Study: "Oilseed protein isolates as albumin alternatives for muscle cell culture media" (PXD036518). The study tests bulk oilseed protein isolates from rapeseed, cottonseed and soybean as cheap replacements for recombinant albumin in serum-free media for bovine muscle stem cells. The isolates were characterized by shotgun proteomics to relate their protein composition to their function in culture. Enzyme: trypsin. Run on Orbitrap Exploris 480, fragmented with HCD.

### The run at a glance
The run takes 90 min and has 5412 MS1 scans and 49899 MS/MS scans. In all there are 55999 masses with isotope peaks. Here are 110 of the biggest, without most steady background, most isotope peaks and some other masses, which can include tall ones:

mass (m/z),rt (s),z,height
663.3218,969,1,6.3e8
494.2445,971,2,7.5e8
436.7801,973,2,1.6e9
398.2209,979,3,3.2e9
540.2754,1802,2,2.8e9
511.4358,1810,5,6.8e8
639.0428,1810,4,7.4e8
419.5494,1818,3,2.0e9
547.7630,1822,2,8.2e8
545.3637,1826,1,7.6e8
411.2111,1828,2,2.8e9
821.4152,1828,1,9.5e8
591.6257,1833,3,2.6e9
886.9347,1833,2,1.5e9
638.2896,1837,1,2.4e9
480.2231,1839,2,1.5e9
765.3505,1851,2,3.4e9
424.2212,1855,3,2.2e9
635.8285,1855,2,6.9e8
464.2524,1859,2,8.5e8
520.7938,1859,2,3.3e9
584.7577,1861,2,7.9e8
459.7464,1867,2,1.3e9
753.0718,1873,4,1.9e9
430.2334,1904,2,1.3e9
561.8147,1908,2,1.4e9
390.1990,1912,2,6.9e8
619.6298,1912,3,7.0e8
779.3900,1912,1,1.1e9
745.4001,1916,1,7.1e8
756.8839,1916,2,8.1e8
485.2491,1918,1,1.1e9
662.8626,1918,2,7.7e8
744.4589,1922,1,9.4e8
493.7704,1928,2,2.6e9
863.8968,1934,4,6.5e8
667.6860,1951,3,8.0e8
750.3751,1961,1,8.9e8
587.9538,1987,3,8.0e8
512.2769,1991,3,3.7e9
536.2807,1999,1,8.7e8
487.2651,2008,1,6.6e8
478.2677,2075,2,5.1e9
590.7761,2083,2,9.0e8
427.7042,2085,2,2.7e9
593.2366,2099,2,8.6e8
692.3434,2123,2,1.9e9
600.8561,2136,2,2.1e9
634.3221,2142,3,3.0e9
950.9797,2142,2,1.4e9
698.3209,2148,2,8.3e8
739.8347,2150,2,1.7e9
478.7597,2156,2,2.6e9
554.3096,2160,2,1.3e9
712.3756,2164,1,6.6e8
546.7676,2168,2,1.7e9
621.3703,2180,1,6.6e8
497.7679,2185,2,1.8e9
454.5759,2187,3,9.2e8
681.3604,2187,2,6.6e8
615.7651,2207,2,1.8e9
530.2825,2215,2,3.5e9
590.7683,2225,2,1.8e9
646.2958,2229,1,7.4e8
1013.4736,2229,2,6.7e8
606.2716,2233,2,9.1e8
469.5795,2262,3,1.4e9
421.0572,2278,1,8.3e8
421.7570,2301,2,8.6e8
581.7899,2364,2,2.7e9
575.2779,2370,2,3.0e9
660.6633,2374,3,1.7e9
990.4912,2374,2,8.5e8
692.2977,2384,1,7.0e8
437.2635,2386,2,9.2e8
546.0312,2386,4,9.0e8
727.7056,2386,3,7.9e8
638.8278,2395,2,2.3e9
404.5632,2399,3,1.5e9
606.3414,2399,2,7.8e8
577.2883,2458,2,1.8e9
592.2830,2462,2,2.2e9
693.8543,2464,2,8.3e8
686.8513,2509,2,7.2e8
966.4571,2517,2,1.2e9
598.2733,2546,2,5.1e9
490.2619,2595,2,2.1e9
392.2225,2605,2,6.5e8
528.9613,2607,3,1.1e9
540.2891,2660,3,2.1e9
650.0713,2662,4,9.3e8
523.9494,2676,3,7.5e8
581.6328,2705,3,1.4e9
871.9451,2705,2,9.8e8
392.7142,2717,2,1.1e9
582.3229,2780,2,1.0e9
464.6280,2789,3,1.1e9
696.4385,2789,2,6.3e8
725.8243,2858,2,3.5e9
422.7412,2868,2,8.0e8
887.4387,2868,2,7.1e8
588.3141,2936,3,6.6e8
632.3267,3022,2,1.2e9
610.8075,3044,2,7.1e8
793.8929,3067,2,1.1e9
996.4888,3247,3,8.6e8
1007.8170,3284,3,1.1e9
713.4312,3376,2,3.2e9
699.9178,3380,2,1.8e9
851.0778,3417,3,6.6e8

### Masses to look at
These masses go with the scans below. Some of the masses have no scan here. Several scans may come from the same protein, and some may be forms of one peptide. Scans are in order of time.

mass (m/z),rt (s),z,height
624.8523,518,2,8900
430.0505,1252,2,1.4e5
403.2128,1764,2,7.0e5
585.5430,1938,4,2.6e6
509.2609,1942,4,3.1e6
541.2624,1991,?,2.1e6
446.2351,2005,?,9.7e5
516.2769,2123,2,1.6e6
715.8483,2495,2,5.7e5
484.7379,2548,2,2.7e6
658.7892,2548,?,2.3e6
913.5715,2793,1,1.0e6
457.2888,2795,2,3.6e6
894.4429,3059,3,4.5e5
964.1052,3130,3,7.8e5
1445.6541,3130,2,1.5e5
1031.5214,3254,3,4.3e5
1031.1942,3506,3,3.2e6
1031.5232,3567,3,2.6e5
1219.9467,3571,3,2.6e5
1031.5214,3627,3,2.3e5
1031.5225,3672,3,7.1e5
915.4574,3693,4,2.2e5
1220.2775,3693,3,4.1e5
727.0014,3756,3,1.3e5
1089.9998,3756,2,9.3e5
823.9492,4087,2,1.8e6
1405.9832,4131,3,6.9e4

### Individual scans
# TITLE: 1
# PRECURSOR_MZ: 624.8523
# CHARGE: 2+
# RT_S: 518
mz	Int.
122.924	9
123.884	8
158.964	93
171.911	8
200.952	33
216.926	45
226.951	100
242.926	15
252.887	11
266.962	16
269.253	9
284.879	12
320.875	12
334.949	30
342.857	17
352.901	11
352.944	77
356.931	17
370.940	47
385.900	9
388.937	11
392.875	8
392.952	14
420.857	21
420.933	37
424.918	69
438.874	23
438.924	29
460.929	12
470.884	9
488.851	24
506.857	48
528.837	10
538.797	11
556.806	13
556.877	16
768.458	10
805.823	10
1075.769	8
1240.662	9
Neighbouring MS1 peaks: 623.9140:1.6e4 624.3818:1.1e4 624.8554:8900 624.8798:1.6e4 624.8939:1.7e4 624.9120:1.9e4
Candidate: none found

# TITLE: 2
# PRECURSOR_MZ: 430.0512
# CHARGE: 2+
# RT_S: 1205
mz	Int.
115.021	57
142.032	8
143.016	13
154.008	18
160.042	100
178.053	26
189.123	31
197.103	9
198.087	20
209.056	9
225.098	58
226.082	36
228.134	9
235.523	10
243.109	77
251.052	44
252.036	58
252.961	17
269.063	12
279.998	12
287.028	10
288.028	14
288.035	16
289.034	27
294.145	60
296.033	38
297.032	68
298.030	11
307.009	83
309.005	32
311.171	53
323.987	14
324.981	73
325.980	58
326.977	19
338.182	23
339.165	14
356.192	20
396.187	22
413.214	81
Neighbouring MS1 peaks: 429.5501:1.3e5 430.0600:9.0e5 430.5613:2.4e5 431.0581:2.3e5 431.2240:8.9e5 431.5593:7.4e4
Candidate: unidentified

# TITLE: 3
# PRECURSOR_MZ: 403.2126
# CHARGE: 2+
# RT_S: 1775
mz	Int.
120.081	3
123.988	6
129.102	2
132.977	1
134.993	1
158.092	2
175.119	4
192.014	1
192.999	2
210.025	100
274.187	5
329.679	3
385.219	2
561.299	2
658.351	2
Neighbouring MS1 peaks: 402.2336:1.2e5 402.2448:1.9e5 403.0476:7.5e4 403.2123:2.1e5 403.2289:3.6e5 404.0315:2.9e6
Candidate: FPESAVR
Confidence in the match: 80%
Other possibilities: nothing close
Fragment ions: 120.081 -> immonium F | 158.092 -> y1-NH3 | 175.119 -> y1 | 274.187 -> y2 | 329.679 -> y6^2 | 561.299 -> y5 | 658.351 -> y6

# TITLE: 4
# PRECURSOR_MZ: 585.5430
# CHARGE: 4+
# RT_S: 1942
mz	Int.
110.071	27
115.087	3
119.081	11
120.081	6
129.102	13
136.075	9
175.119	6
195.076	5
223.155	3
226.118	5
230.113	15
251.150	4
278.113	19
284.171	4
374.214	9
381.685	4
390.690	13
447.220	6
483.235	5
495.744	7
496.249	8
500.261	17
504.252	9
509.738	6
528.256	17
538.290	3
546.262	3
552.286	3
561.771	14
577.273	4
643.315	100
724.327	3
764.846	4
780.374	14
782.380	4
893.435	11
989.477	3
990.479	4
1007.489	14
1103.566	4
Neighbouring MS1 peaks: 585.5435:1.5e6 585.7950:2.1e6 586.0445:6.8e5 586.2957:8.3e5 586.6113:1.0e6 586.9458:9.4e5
Candidate: TQPGKEHVMNPLPQATNPDHK
Confidence in the match: 90%
Other possibilities: nothing close
Fragment ions: 110.071 -> immonium H | 129.102 -> y1-H2O | 230.113 -> b2 | 284.171 -> y2 | 495.744 -> b9-H2O^2 | 496.249 -> y4 | 504.252 -> y9^2 | 561.771 -> b10^2 | 782.380 -> y7 | 989.477 -> y9-H2O | 990.479 -> b9-H2O | 1007.489 -> y9

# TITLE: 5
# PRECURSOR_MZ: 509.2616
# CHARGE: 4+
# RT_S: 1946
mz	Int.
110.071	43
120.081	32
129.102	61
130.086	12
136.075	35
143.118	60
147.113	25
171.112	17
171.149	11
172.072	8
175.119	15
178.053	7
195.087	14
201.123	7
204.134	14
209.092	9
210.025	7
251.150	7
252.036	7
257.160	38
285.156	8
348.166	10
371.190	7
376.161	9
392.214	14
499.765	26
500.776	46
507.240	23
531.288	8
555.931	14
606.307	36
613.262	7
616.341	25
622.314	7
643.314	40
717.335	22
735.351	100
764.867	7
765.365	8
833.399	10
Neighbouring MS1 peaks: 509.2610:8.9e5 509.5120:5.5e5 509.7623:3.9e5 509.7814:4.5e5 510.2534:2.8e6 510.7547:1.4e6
Candidate: AVVVHADSDDLGKGGHELSK
Confidence in the match: 60%
Other possibilities: nothing close
Fragment ions: 110.071 -> immonium H | 129.102 -> y1-H2O | 130.086 -> y1-NH3 | 143.118 -> a2 | 147.113 -> y1 | 171.112 -> b2 | 555.931 -> y16^3 | 764.867 -> y15^2 | 765.365 -> y15^2 M+1 | 833.399 -> y16^2
Probably mixed in: GGGIEVDSTGK, 2+, precursor 510.25. Ions: 172.072 -> b3 | 204.134 -> y2 | 285.156 -> b4 | 392.214 -> y4 | 507.240 -> y5 | 606.307 -> y6 | 735.351 -> y7

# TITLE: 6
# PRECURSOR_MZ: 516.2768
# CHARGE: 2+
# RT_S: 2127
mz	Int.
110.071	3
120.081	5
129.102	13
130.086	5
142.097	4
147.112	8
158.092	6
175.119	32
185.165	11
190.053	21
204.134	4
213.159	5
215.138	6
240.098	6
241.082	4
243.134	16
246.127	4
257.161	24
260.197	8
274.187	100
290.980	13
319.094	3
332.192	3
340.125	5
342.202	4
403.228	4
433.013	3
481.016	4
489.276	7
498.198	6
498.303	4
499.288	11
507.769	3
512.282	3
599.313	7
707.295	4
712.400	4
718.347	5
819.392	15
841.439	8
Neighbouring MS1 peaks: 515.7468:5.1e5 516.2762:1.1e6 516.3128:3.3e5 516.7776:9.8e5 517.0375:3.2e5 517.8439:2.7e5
Candidate: LVTGGDSGIGR
Confidence in the match: 80%
Other possibilities: nothing close
Fragment ions: 158.092 -> y1-NH3 | 175.119 -> y1 | 185.165 -> a2 | 213.159 -> b2 | 489.276 -> y5 | 718.347 -> y8 | 819.392 -> y9

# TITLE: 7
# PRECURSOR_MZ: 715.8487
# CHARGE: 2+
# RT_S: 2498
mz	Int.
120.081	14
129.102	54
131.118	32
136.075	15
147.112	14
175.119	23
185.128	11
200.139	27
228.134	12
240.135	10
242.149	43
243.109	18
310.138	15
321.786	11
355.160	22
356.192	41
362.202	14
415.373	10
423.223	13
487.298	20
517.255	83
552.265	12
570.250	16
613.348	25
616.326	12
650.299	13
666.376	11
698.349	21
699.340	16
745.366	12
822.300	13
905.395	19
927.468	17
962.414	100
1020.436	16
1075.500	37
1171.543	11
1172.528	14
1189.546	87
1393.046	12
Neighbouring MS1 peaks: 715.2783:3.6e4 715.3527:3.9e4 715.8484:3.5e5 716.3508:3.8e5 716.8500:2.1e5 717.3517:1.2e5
Candidate: IQNLGC(cam)EVPMNR
Confidence in the match: 99%
Other possibilities: nothing close
Fragment ions: 175.119 -> y1 | 200.139 -> internal NL-CO | 228.134 -> internal NL | 242.149 -> b2 | 243.109 -> internal QN | 356.192 -> b3 | 517.255 -> y4 | 616.326 -> y5 | 650.299 -> y11-H2O^2 | 745.366 -> y6 | 905.395 -> y7 | 962.414 -> y8 | 1075.500 -> y9 | 1171.543 -> y10-H2O | 1172.528 -> y10-NH3 | 1189.546 -> y10

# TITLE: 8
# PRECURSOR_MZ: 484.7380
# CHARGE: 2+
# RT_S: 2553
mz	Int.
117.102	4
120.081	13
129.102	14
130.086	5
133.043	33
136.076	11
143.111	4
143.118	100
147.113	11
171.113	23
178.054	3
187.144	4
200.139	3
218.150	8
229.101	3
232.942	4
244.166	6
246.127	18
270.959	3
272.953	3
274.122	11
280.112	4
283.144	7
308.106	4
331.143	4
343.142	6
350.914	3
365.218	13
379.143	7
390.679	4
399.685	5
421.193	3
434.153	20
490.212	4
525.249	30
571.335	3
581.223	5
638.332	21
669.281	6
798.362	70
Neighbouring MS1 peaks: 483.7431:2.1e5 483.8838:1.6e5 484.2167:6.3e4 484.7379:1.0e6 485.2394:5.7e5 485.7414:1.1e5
Candidate: AVC(cam)LC(cam)FAK
Confidence in the match: 99%
Other possibilities: nothing close
Fragment ions: 120.081 -> immonium F | 129.102 -> y1-H2O | 130.086 -> y1-NH3 | 133.043 -> immonium C(cam) | 143.118 -> a2 | 147.113 -> y1 | 171.113 -> b2 | 200.139 -> y2-H2O | 218.150 -> y2 | 246.127 -> internal C(cam)L-CO | 274.122 -> internal C(cam)L | 280.112 -> internal C(cam)F-CO | 308.106 -> internal C(cam)F | 331.143 -> b3 | 365.218 -> y3 | 379.143 -> internal C(cam)FA | 399.685 -> y6^2 | 421.193 -> internal LC(cam)F | 434.153 -> internal C(cam)LC(cam) | 525.249 -> y4 | 581.223 -> internal C(cam)LC(cam)F | 638.332 -> y5 | 798.362 -> y6

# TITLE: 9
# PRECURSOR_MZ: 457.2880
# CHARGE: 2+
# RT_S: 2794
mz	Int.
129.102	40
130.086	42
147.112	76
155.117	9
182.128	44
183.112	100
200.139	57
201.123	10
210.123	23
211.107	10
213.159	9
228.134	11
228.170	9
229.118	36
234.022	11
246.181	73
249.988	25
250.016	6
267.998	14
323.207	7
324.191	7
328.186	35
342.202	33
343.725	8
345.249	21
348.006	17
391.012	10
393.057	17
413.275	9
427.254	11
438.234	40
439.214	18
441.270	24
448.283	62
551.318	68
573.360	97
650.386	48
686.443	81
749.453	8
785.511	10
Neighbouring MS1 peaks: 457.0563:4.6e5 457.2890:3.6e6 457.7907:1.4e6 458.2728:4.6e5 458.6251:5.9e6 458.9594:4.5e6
Candidate: QVIDLVVK
Confidence in the match: 99%
Other possibilities: nothing close
Fragment ions: 129.102 -> y1-H2O | 130.086 -> y1-NH3 | 147.112 -> y1 | 200.139 -> a2 | 201.123 -> internal ID-CO | 210.123 -> b2-H2O | 211.107 -> b2-NH3 | 213.159 -> internal VI | 228.134 -> b2 | 228.170 -> y2-H2O | 229.118 -> internal ID | 246.181 -> y2 | 323.207 -> b3-H2O | 324.191 -> b3-NH3 | 328.186 -> internal VID | 342.202 -> internal IDL | 343.725 -> y6^2 | 345.249 -> y3 | 427.254 -> internal DLVV | 438.234 -> b4-H2O | 439.214 -> b4-NH3 | 441.270 -> internal VIDL | 448.283 -> precursor-H2O^2 | 551.318 -> b5-H2O | 573.360 -> y5 | 650.386 -> b6-H2O | 686.443 -> y6 | 749.453 -> b7-H2O | 785.511 -> y7

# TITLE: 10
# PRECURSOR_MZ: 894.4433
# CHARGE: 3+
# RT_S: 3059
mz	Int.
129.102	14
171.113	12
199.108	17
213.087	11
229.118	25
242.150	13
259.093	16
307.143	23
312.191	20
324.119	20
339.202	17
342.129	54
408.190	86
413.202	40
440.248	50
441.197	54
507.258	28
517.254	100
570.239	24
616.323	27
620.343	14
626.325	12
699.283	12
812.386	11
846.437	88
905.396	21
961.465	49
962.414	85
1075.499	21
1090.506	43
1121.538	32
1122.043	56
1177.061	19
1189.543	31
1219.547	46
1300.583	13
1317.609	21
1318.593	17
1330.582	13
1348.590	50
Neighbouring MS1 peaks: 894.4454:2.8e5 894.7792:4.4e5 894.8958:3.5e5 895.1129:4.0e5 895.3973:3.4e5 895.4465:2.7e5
Compared with scan 7, this peptide measures about 1250.63 Da heavier. Shared peaks include that scan's y4, y5, y7, y8, y9 and y10.
Candidate: TPIQPASKPAEMIQNLGC(cam)EVPMNR
Confidence in the match: 90%
Other possibilities: nothing close
Fragment ions: 171.113 -> a2 | 199.108 -> b2 | 312.191 -> b3 | 339.202 -> internal PIQ | 440.248 -> b4 | 517.254 -> y4 | 616.323 -> y5 | 626.325 -> b12^2 | 905.396 -> y7 | 962.414 -> y8 | 1075.499 -> y9 | 1121.538 -> y20^2 | 1122.043 -> y20^2 M+1 | 1177.061 -> y21-NH3^2 | 1189.543 -> y10 | 1300.583 -> y11-NH3 | 1317.609 -> y11

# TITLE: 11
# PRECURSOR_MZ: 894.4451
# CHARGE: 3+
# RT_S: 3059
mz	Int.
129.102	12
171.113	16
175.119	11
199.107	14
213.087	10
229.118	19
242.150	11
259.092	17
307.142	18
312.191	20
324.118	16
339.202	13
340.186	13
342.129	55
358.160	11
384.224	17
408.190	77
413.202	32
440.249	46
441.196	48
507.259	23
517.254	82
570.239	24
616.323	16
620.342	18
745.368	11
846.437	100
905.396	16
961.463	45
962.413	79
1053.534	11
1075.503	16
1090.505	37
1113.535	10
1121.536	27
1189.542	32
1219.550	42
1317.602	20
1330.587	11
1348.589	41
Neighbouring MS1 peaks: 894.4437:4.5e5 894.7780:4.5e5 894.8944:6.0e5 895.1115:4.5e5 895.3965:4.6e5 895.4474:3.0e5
Same precursor as scan 10 and at about the same time. Shared peaks include scan 10's y4, y5, y7, y8, y9, y10, y11 and y20^2.
Candidate: TPIQPASKPAEMIQNLGC(cam)EVPMNR
Confidence in the match: 99%
Other possibilities: nothing close
Fragment ions: 171.113 -> a2 | 175.119 -> y1 | 199.107 -> b2 | 312.191 -> b3 | 339.202 -> internal PIQ | 384.224 -> internal PASK | 440.249 -> b4 | 517.254 -> y4 | 616.323 -> y5 | 745.368 -> y6 | 905.396 -> y7 | 962.413 -> y8 | 1075.503 -> y9 | 1121.536 -> y20^2 | 1189.542 -> y10 | 1317.602 -> y11

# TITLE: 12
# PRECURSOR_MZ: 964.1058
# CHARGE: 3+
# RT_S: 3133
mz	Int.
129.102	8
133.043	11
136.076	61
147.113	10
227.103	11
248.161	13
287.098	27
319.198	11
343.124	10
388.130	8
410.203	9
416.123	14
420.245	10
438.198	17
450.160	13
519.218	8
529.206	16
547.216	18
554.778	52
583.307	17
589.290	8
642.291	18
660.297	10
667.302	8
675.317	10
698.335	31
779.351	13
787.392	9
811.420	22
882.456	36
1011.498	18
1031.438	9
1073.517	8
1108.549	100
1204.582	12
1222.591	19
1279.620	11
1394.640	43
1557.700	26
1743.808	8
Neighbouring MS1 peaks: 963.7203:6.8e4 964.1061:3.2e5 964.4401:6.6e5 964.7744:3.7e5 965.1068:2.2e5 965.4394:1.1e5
Candidate: EGSC(cam)IINSTSVNAYN(deam)GNPEALDYTATK
Confidence in the match: 90%
Other possibilities: nothing close
Fragment ions: 129.102 -> y1-H2O | 133.043 -> immonium C(cam) | 136.076 -> immonium Y | 147.113 -> y1 | 227.103 -> internal PE | 248.161 -> y2 | 287.098 -> internal N(deam)GN | 319.198 -> y3 | 416.123 -> b4-H2O | 420.245 -> y4 | 450.160 -> internal YN(deam)GN | 529.206 -> b5-H2O | 547.216 -> b5 | 554.778 -> y10^2 | 583.307 -> y5 | 642.291 -> b6-H2O | 660.297 -> b6 | 698.335 -> y6 | 779.351 -> y14^2 | 811.420 -> y7 | 882.456 -> y8 | 1011.498 -> y9 | 1031.438 -> b10-H2O | 1108.549 -> y10 | 1204.582 -> y11-H2O | 1222.591 -> y11 | 1279.620 -> y12 | 1394.640 -> y13 | 1557.700 -> y14

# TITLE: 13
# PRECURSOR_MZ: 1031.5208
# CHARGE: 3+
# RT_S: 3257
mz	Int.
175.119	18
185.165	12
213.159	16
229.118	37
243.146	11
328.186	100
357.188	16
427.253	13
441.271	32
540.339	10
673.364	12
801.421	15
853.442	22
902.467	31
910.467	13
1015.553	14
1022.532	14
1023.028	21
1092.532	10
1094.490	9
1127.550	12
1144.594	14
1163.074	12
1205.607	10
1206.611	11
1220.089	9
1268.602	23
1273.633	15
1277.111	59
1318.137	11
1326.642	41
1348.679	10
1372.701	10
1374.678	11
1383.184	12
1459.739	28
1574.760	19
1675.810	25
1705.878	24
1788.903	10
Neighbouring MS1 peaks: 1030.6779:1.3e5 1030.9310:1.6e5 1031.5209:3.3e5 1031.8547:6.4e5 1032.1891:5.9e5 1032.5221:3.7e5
Candidate: LDVLVNNAAEQHLTN(deam)SVEEITQQQLER
Confidence in the match: 99%
Other possibilities: nothing close
Fragment ions: 175.119 -> y1 | 185.165 -> internal VL-CO | 213.159 -> internal VL | 229.118 -> b2 | 328.186 -> b3 | 427.253 -> internal DVLV | 441.271 -> b4 | 540.339 -> b5 | 673.364 -> y5 | 801.421 -> y6 | 902.467 -> y7 | 910.467 -> b17^2 | 1015.553 -> y8 | 1127.550 -> y19^2 | 1144.594 -> y9 | 1163.074 -> y20^2 | 1220.089 -> y21^2 | 1268.602 -> y22-NH3^2 | 1273.633 -> y10 | 1277.111 -> y22^2 | 1318.137 -> y23-NH3^2 | 1326.642 -> y23^2 | 1372.701 -> y11 | 1374.678 -> y24-NH3^2 | 1383.184 -> y24^2 | 1459.739 -> y12 | 1574.760 -> y13 | 1675.810 -> y14 | 1788.903 -> y15

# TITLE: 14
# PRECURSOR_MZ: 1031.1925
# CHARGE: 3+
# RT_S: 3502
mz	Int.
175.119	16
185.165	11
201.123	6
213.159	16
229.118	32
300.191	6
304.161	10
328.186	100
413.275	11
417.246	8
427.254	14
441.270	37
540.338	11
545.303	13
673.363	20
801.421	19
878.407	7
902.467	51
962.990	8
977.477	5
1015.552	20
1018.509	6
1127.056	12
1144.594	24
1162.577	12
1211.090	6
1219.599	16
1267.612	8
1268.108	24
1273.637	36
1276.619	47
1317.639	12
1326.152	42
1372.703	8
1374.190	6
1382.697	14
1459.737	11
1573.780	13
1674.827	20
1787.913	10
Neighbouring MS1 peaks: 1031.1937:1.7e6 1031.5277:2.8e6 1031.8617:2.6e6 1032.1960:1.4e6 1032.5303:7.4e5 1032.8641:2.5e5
Compared with scan 13, this peptide measures about 0.98 Da lighter. Shared peaks include scan 13's y5, y6, y7, y8, y9, y10, y11 and y12. Moved by the same mass, divided by the ion's charge: that scan's y13 to 1573.780, y14 to 1674.827, y15 to 1787.913, y19^2 to 1127.056, y20^2 to 1162.577.
Candidate: LDVLVNNAAEQHLTNSVEEITQQQLER
Confidence in the match: 99%
Other possibilities: nothing close
Fragment ions: 175.119 -> y1 | 185.165 -> internal VL-CO | 201.123 -> a2 | 213.159 -> internal VL | 229.118 -> b2 | 300.191 -> a3 | 304.161 -> y2 | 328.186 -> b3 | 413.275 -> a4 | 417.246 -> y3 | 427.254 -> internal DVLV | 441.270 -> b4 | 540.338 -> b5 | 545.303 -> y4 | 673.363 -> y5 | 801.421 -> y6 | 902.467 -> y7 | 962.990 -> y16^2 | 1015.552 -> y8 | 1018.509 -> y17-NH3^2 | 1127.056 -> y19^2 | 1144.594 -> y9 | 1162.577 -> y20^2 | 1211.090 -> y21-NH3^2 | 1219.599 -> y21^2 | 1267.612 -> y22-H2O^2 | 1268.108 -> y22-NH3^2 | 1273.637 -> y10 | 1276.619 -> y22^2 | 1317.639 -> y23-NH3^2 | 1326.152 -> y23^2 | 1372.703 -> y11 | 1374.190 -> y24-NH3^2 | 1382.697 -> y24^2 | 1459.737 -> y12 | 1573.780 -> y13 | 1674.827 -> y14 | 1787.913 -> y15

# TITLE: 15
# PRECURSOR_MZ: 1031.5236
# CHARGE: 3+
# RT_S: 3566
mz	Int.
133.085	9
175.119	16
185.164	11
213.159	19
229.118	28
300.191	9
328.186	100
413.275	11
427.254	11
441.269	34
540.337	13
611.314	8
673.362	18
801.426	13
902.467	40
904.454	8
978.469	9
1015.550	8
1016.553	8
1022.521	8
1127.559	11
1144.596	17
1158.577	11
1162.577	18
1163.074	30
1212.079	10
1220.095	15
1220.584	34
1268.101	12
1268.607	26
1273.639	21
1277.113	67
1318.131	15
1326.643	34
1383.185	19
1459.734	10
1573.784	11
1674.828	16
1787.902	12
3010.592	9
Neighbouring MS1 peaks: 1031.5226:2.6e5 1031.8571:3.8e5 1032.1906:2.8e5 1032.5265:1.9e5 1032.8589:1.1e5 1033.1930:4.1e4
Same precursor as scan 13, but 5 min later. A modification may sit on another residue here, which would move the fragments between the two sites. Shared peaks include that scan's y8, y9, y10, y12, y21^2, y22^2, y23^2 and y24^2.
Candidate: LDVLVNN(deam)AAEQHLTNSVEEITQQQLER
Confidence in the match: 60%
Other possibilities: LDVLVNNAAEQ(deam)HLTNSVEEITQQQLER (confidence 30%)
The site of the modification is ambiguous.
Fragment ions for the leading candidate: 175.119 -> y1 | 185.164 -> internal VL-CO | 213.159 -> internal VL | 229.118 -> b2 | 300.191 -> a3 | 328.186 -> b3 | 413.275 -> a4 | 427.254 -> internal DVLV | 441.269 -> b4 | 540.337 -> b5 | 673.362 -> y5 | 801.426 -> y6 | 902.467 -> y7 | 1015.550 -> y8 | 1016.553 -> y8 M+1 | 1022.521 -> b10-H2O | 1127.559 -> y9-NH3 | 1144.596 -> y9 | 1162.577 -> y20^2 | 1163.074 -> y20^2 M+1 | 1220.095 -> y21^2 | 1268.101 -> y22-H2O^2 | 1268.607 -> y22-NH3^2 | 1273.639 -> y10 | 1277.113 -> y22^2 | 1318.131 -> y23-NH3^2 | 1326.643 -> y23^2 | 1383.185 -> y24^2 | 1459.734 -> y12 | 1573.784 -> y13 | 1674.828 -> y14 | 1787.902 -> y15

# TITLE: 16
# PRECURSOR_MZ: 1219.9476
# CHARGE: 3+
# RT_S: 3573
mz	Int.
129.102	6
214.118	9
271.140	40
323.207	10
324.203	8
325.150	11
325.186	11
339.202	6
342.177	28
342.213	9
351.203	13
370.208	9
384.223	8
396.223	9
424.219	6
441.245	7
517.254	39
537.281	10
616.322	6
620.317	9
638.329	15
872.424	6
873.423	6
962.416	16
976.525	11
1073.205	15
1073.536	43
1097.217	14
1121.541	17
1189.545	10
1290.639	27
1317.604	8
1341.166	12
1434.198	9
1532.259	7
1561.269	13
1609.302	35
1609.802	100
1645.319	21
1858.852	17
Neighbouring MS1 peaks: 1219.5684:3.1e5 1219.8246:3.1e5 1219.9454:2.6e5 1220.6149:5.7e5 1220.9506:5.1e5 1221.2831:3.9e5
Compared with scan 11, the neutral mass is about 976.51 Da heavier. The peaks in common include scan 11's y4, y5, y8, y10, y11 and y20^2.
Candidate: VNGVAPGPVWTPIQPASKPAEMIQNLGC(cam)EVPMNR
Confidence in the match: 90%
Other possibilities: nothing close
Fragment ions: 214.118 -> b2 | 271.140 -> b3 | 325.186 -> internal GVAP | 339.202 -> internal PIQ | 342.177 -> internal NGVA | 342.213 -> a4 | 351.203 -> internal PGPV | 370.208 -> b4 | 384.223 -> internal PASK | 424.219 -> b5-NH3 | 441.245 -> b5 | 517.254 -> y4 | 537.281 -> internal PGPVW | 616.322 -> y5 | 638.329 -> internal PGPVWT | 962.416 -> y8 | 1121.541 -> y20^2 | 1189.545 -> y10 | 1290.639 -> y23^2 | 1317.604 -> y11 | 1341.166 -> y24^2 | 1434.198 -> y25^2 | 1532.259 -> y27^2 | 1609.302 -> y29^2 | 1609.802 -> y29^2 M+1 | 1858.852 -> y16

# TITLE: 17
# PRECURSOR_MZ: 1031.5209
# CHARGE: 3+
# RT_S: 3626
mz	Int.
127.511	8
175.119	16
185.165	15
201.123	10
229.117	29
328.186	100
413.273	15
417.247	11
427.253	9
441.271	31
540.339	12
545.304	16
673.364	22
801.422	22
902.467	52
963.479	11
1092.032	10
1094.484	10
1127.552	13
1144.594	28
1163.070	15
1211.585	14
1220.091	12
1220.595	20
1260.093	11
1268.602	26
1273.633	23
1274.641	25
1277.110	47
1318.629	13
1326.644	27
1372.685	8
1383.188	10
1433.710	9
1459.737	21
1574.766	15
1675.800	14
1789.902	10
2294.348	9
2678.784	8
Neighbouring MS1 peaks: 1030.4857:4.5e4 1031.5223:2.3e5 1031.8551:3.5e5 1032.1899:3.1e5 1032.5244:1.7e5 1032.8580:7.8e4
Same precursor as scan 13, but 6 min later. Recurring here: scan 13's y13, y14, y19^2, y20^2, y21^2, y22^2, y23^2 and y24^2.
Candidate: LDVLVNNAAEQHLTN(deam)SVEEITQQQLER
Confidence in the match: 99%
Other possibilities: nothing close
Fragment ions: 175.119 -> y1 | 201.123 -> a2 | 229.117 -> b2 | 328.186 -> b3 | 413.273 -> a4 | 417.247 -> y3 | 427.253 -> internal DVLV | 441.271 -> b4 | 540.339 -> b5 | 545.304 -> y4 | 673.364 -> y5 | 801.422 -> y6 | 902.467 -> y7 | 963.479 -> y16^2 | 1092.032 -> y18^2 | 1127.552 -> y19^2 | 1144.594 -> y9 | 1163.070 -> y20^2 | 1211.585 -> y21-NH3^2 | 1220.091 -> y21^2 | 1220.595 -> y21^2 M+1 | 1268.602 -> y22-NH3^2 | 1273.633 -> y10 | 1274.641 -> b23^2 | 1277.110 -> y22^2 | 1326.644 -> y23^2 | 1383.188 -> y24^2 | 1459.737 -> y12 | 1574.766 -> y13 | 1675.800 -> y14

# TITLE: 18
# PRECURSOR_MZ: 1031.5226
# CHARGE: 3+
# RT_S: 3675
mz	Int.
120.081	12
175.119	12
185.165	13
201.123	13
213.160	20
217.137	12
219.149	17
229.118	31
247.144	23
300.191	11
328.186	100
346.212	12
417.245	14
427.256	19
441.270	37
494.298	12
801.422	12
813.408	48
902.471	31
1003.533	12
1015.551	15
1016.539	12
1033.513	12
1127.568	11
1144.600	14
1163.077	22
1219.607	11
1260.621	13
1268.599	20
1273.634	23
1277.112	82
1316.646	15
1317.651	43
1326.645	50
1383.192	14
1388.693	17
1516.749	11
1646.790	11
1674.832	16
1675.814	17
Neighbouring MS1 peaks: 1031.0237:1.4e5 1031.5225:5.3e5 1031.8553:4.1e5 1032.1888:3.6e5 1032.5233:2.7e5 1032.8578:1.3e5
Candidate: LDVLVN(deam)NAAEQHLTNSVEEITQQQLER
Confidence in the match: 45%
Other possibilities: LDVLVNNAAEQHLTN(deam)SVEEITQQQLER (confidence 35%); LDVLVNNAAEQ(deam)HLTNSVEEITQQQLER (confidence 10%); LDVLVNN(deam)AAEQHLTNSVEEITQQQLER (confidence 5%)
The site of the modification is ambiguous.
Fragment ions for the leading candidate: 175.119 -> y1 | 185.165 -> internal VL-CO | 201.123 -> a2 | 213.160 -> internal VL | 229.118 -> b2 | 300.191 -> a3 | 328.186 -> b3 | 417.245 -> y3 | 427.256 -> internal DVLV | 441.270 -> b4 | 801.422 -> y6 | 902.471 -> y7 | 1015.551 -> y8 | 1127.568 -> y9-NH3 | 1144.600 -> y9 | 1219.607 -> y21^2 | 1268.599 -> y22-NH3^2 | 1273.634 -> y10 | 1277.112 -> y22^2 | 1317.651 -> y23-H2O^2 | 1326.645 -> y23^2 | 1383.192 -> y24^2 | 1674.832 -> y14

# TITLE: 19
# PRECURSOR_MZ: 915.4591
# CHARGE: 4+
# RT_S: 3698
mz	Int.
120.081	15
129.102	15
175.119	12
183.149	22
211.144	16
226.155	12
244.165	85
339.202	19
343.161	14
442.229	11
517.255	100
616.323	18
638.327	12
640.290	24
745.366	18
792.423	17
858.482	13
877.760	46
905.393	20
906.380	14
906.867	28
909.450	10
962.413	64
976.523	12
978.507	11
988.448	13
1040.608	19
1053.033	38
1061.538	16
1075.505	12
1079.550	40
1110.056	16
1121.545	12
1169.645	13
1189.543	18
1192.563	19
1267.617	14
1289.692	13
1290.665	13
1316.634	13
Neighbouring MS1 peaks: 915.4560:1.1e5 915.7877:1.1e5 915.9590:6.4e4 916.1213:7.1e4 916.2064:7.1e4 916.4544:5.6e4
Compared with scan 16, the neutral mass is about 0.99 Da heavier. The peaks in common include that scan's y4, y5, y8, y10 and y20^2. Shifted by that mass: scan 16's b5 to 442.229.
Candidate: VN(deam)GVAPGPVWTPIQPASKPAEMIQNLGC(cam)EVPMNR
Confidence in the match: 85%
Other possibilities: nothing close
Fragment ions: 175.119 -> y1 | 183.149 -> internal PI-CO | 211.144 -> internal PI | 226.155 -> internal KP | 339.202 -> internal PIQ | 343.161 -> internal N(deam)GVA | 442.229 -> b5 | 517.255 -> y4 | 616.323 -> y5 | 638.327 -> internal PGPVWT | 745.366 -> y6 | 792.423 -> b9 | 905.393 -> y7 | 962.413 -> y8 | 976.523 -> b20-NH3^2 | 978.507 -> b10 | 1061.538 -> b11-H2O | 1075.505 -> y9 | 1079.550 -> b11 | 1121.545 -> y20^2 | 1189.543 -> y10 | 1289.692 -> b13

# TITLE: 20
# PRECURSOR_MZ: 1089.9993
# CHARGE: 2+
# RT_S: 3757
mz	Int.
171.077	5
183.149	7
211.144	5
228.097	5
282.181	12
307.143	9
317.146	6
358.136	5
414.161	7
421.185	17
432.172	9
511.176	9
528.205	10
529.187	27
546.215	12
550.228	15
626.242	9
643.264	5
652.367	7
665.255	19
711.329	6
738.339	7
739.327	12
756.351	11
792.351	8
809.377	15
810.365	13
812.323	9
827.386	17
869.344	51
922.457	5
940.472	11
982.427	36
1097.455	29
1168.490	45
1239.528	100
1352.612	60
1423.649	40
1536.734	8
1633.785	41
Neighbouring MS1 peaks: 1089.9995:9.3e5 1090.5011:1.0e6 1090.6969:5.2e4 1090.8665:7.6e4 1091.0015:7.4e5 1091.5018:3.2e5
Candidate: TSGADNPLAIAADIGFDENC(cam)K
Confidence in the match: 99%
Other possibilities: nothing close
Fragment ions: 171.077 -> b2-H2O | 183.149 -> internal PL-CO | 211.144 -> internal PL | 228.097 -> b3-H2O | 282.181 -> internal PLA | 307.143 -> y2 | 317.146 -> b4 | 358.136 -> internal GADN | 414.161 -> b5-H2O | 421.185 -> y3 | 432.172 -> b5 | 528.205 -> b6-H2O | 529.187 -> b6-NH3 | 546.215 -> b6 | 550.228 -> y4 | 626.242 -> b7-NH3 | 643.264 -> b7 | 665.255 -> y5 | 738.339 -> b8-H2O | 739.327 -> b8-NH3 | 756.351 -> b8 | 809.377 -> b9-H2O | 810.365 -> b9-NH3 | 812.323 -> y6 | 827.386 -> b9 | 869.344 -> y7 | 922.457 -> b10-H2O | 940.472 -> b10 | 982.427 -> y8 | 1097.455 -> y9 | 1168.490 -> y10 | 1239.528 -> y11 | 1352.612 -> y12 | 1423.649 -> y13 | 1536.734 -> y14 | 1633.785 -> y15

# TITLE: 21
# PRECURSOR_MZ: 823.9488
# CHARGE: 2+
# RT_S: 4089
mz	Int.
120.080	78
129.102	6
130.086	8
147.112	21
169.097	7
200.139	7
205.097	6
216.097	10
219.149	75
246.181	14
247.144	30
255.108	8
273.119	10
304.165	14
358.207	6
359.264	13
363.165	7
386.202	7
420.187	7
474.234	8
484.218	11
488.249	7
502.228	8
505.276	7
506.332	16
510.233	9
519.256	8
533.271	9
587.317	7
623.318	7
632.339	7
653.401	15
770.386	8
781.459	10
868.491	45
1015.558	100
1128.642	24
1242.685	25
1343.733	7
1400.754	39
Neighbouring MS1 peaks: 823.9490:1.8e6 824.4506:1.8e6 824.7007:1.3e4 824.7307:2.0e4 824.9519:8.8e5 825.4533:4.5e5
Candidate: VFGTNIFSQFFLVK
Confidence in the match: 99%
Other possibilities: nothing close
Fragment ions: 120.080 -> immonium F | 129.102 -> y1-H2O | 130.086 -> y1-NH3 | 147.112 -> y1 | 205.097 -> internal FG | 216.097 -> internal TN | 219.149 -> a2 | 246.181 -> y2 | 247.144 -> b2 | 255.108 -> internal GTN-H2O | 273.119 -> internal GTN | 304.165 -> b3 | 359.264 -> y3 | 363.165 -> internal FSQ | 386.202 -> internal GTNI | 420.187 -> internal FGTN | 502.228 -> b5-NH3 | 506.332 -> y4 | 510.233 -> internal FSQF | 519.256 -> b5 | 632.339 -> b6 | 653.401 -> y5 | 781.459 -> y6 | 868.491 -> y7 | 1015.558 -> y8 | 1128.642 -> y9 | 1242.685 -> y10 | 1343.733 -> y11 | 1400.754 -> y12

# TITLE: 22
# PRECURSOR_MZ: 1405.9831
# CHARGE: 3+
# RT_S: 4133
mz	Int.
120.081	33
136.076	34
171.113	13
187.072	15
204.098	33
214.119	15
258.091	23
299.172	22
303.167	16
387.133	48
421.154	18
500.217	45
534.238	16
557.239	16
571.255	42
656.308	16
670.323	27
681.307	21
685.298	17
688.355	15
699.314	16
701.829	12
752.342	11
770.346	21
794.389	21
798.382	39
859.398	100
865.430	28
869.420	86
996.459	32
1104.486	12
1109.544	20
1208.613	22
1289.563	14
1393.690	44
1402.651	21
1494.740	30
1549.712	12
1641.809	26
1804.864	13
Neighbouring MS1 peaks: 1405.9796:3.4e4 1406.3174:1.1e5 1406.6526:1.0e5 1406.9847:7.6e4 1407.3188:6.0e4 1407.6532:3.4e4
Candidate: VAQPC(cam)EIAPC(cam)YLFLATC(cam)QDSSYFTGQVLHPN(deam)GGMVVNA
Confidence in the match: 80%
Other possibilities: nothing close
Fragment ions: 120.081 -> immonium F | 136.076 -> immonium Y | 171.113 -> b2 | 187.072 -> y2-NH3 | 204.098 -> y2 | 214.119 -> internal VN | 258.091 -> internal PC(cam) | 299.172 -> b3 | 303.167 -> y3 | 387.133 -> internal PC(cam)E | 421.154 -> internal PC(cam)Y | 500.217 -> internal PC(cam)EI | 534.238 -> internal PC(cam)YL | 557.239 -> internal PN(deam)GGMV | 571.255 -> internal PC(cam)EIA | 681.307 -> internal PC(cam)YLF | 685.298 -> b6 | 794.389 -> internal PC(cam)YLFL | 798.382 -> b7 | 859.398 -> y9 | 869.420 -> b8 | 996.459 -> y10 | 1109.544 -> y11 | 1208.613 -> y12 | 1289.563 -> b11 | 1393.690 -> y14 | 1402.651 -> b12 | 1494.740 -> y15 | 1549.712 -> b13 | 1641.809 -> y16 | 1804.864 -> y17

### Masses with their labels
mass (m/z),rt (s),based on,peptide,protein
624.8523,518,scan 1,unassigned,-
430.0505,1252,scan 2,unassigned,-
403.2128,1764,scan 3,FPESAVR (uncertain),-
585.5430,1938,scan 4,TQPGKEHVMNPLPQATNPDHK,Uncharacterized protein (A0A0R0J965)
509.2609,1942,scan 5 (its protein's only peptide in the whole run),AVVVHADSDDLGKGGHELSK (uncertain),"SOD1, if the peptide is right (rests on one peptide)"
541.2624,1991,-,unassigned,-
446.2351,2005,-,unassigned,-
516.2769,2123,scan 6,LVTGGDSGIGR (uncertain),"Uncharacterized protein (A0A0R0J965), if the peptide is right"
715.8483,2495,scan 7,IQNLGC(cam)EVPMNR,Uncharacterized protein (A0A0R0J965)
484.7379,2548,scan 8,AVC(cam)LC(cam)FAK,Uncharacterized protein (A0A0R0J965)
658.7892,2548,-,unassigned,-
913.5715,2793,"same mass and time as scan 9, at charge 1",QVIDLVVK,Uncharacterized protein (A0A0R0J965)
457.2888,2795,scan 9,QVIDLVVK,Uncharacterized protein (A0A0R0J965)
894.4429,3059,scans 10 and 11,TPIQPASKPAEMIQNLGC(cam)EVPMNR,Uncharacterized protein (A0A0R0J965)
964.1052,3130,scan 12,EGSC(cam)IINSTSVNAYN(deam)GNPEALDYTATK,Uncharacterized protein (A0A0R0J965)
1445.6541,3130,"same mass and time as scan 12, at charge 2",EGSC(cam)IINSTSVNAYN(deam)GNPEALDYTATK,Uncharacterized protein (A0A0R0J965)
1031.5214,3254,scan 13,LDVLVNNAAEQHLTN(deam)SVEEITQQQLER,Uncharacterized protein (A0A0R0J965)
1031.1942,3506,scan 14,LDVLVNNAAEQHLTNSVEEITQQQLER,Uncharacterized protein (A0A0R0J965)
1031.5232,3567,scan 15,LDVLVNN(deam)AAEQHLTNSVEEITQQQLER (site uncertain),Uncharacterized protein (A0A0R0J965)
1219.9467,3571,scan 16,VNGVAPGPVWTPIQPASKPAEMIQNLGC(cam)EVPMNR,Uncharacterized protein (A0A0R0J965)
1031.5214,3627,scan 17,LDVLVNNAAEQHLTN(deam)SVEEITQQQLER,Uncharacterized protein (A0A0R0J965)
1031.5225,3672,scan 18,LDVLVN(deam)NAAEQHLTNSVEEITQQQLER (site uncertain),Uncharacterized protein (A0A0R0J965)
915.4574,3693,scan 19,VN(deam)GVAPGPVWTPIQPASKPAEMIQNLGC(cam)EVPMNR,Uncharacterized protein (A0A0R0J965)
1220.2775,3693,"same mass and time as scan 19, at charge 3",VN(deam)GVAPGPVWTPIQPASKPAEMIQNLGC(cam)EVPMNR,Uncharacterized protein (A0A0R0J965)
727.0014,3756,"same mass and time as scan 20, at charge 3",TSGADNPLAIAADIGFDENC(cam)K,Uncharacterized protein (A0A0R0J965)
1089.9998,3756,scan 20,TSGADNPLAIAADIGFDENC(cam)K,Uncharacterized protein (A0A0R0J965)
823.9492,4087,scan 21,VFGTNIFSQFFLVK,Uncharacterized protein (A0A0R0J965)
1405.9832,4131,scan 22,VAQPC(cam)EIAPC(cam)YLFLATC(cam)QDSSYFTGQVLHPN(deam)GGMVVNA (uncertain),"Uncharacterized protein (A0A0R0J965), if the peptide is right"

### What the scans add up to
- Scans 4, 7, 8, 9, 10, 11, 12, 13, 14, 15, 16, 17, 18, 19, 20 and 21: 10 peptides of Uncharacterized protein (LOC100809384, A0A0R0J965). These scans cover residues 16-36, 83-90, 120-148, 153-193, 201-227 and 248-281 of its 319 residues. Scans 6 and 22 may belong here too.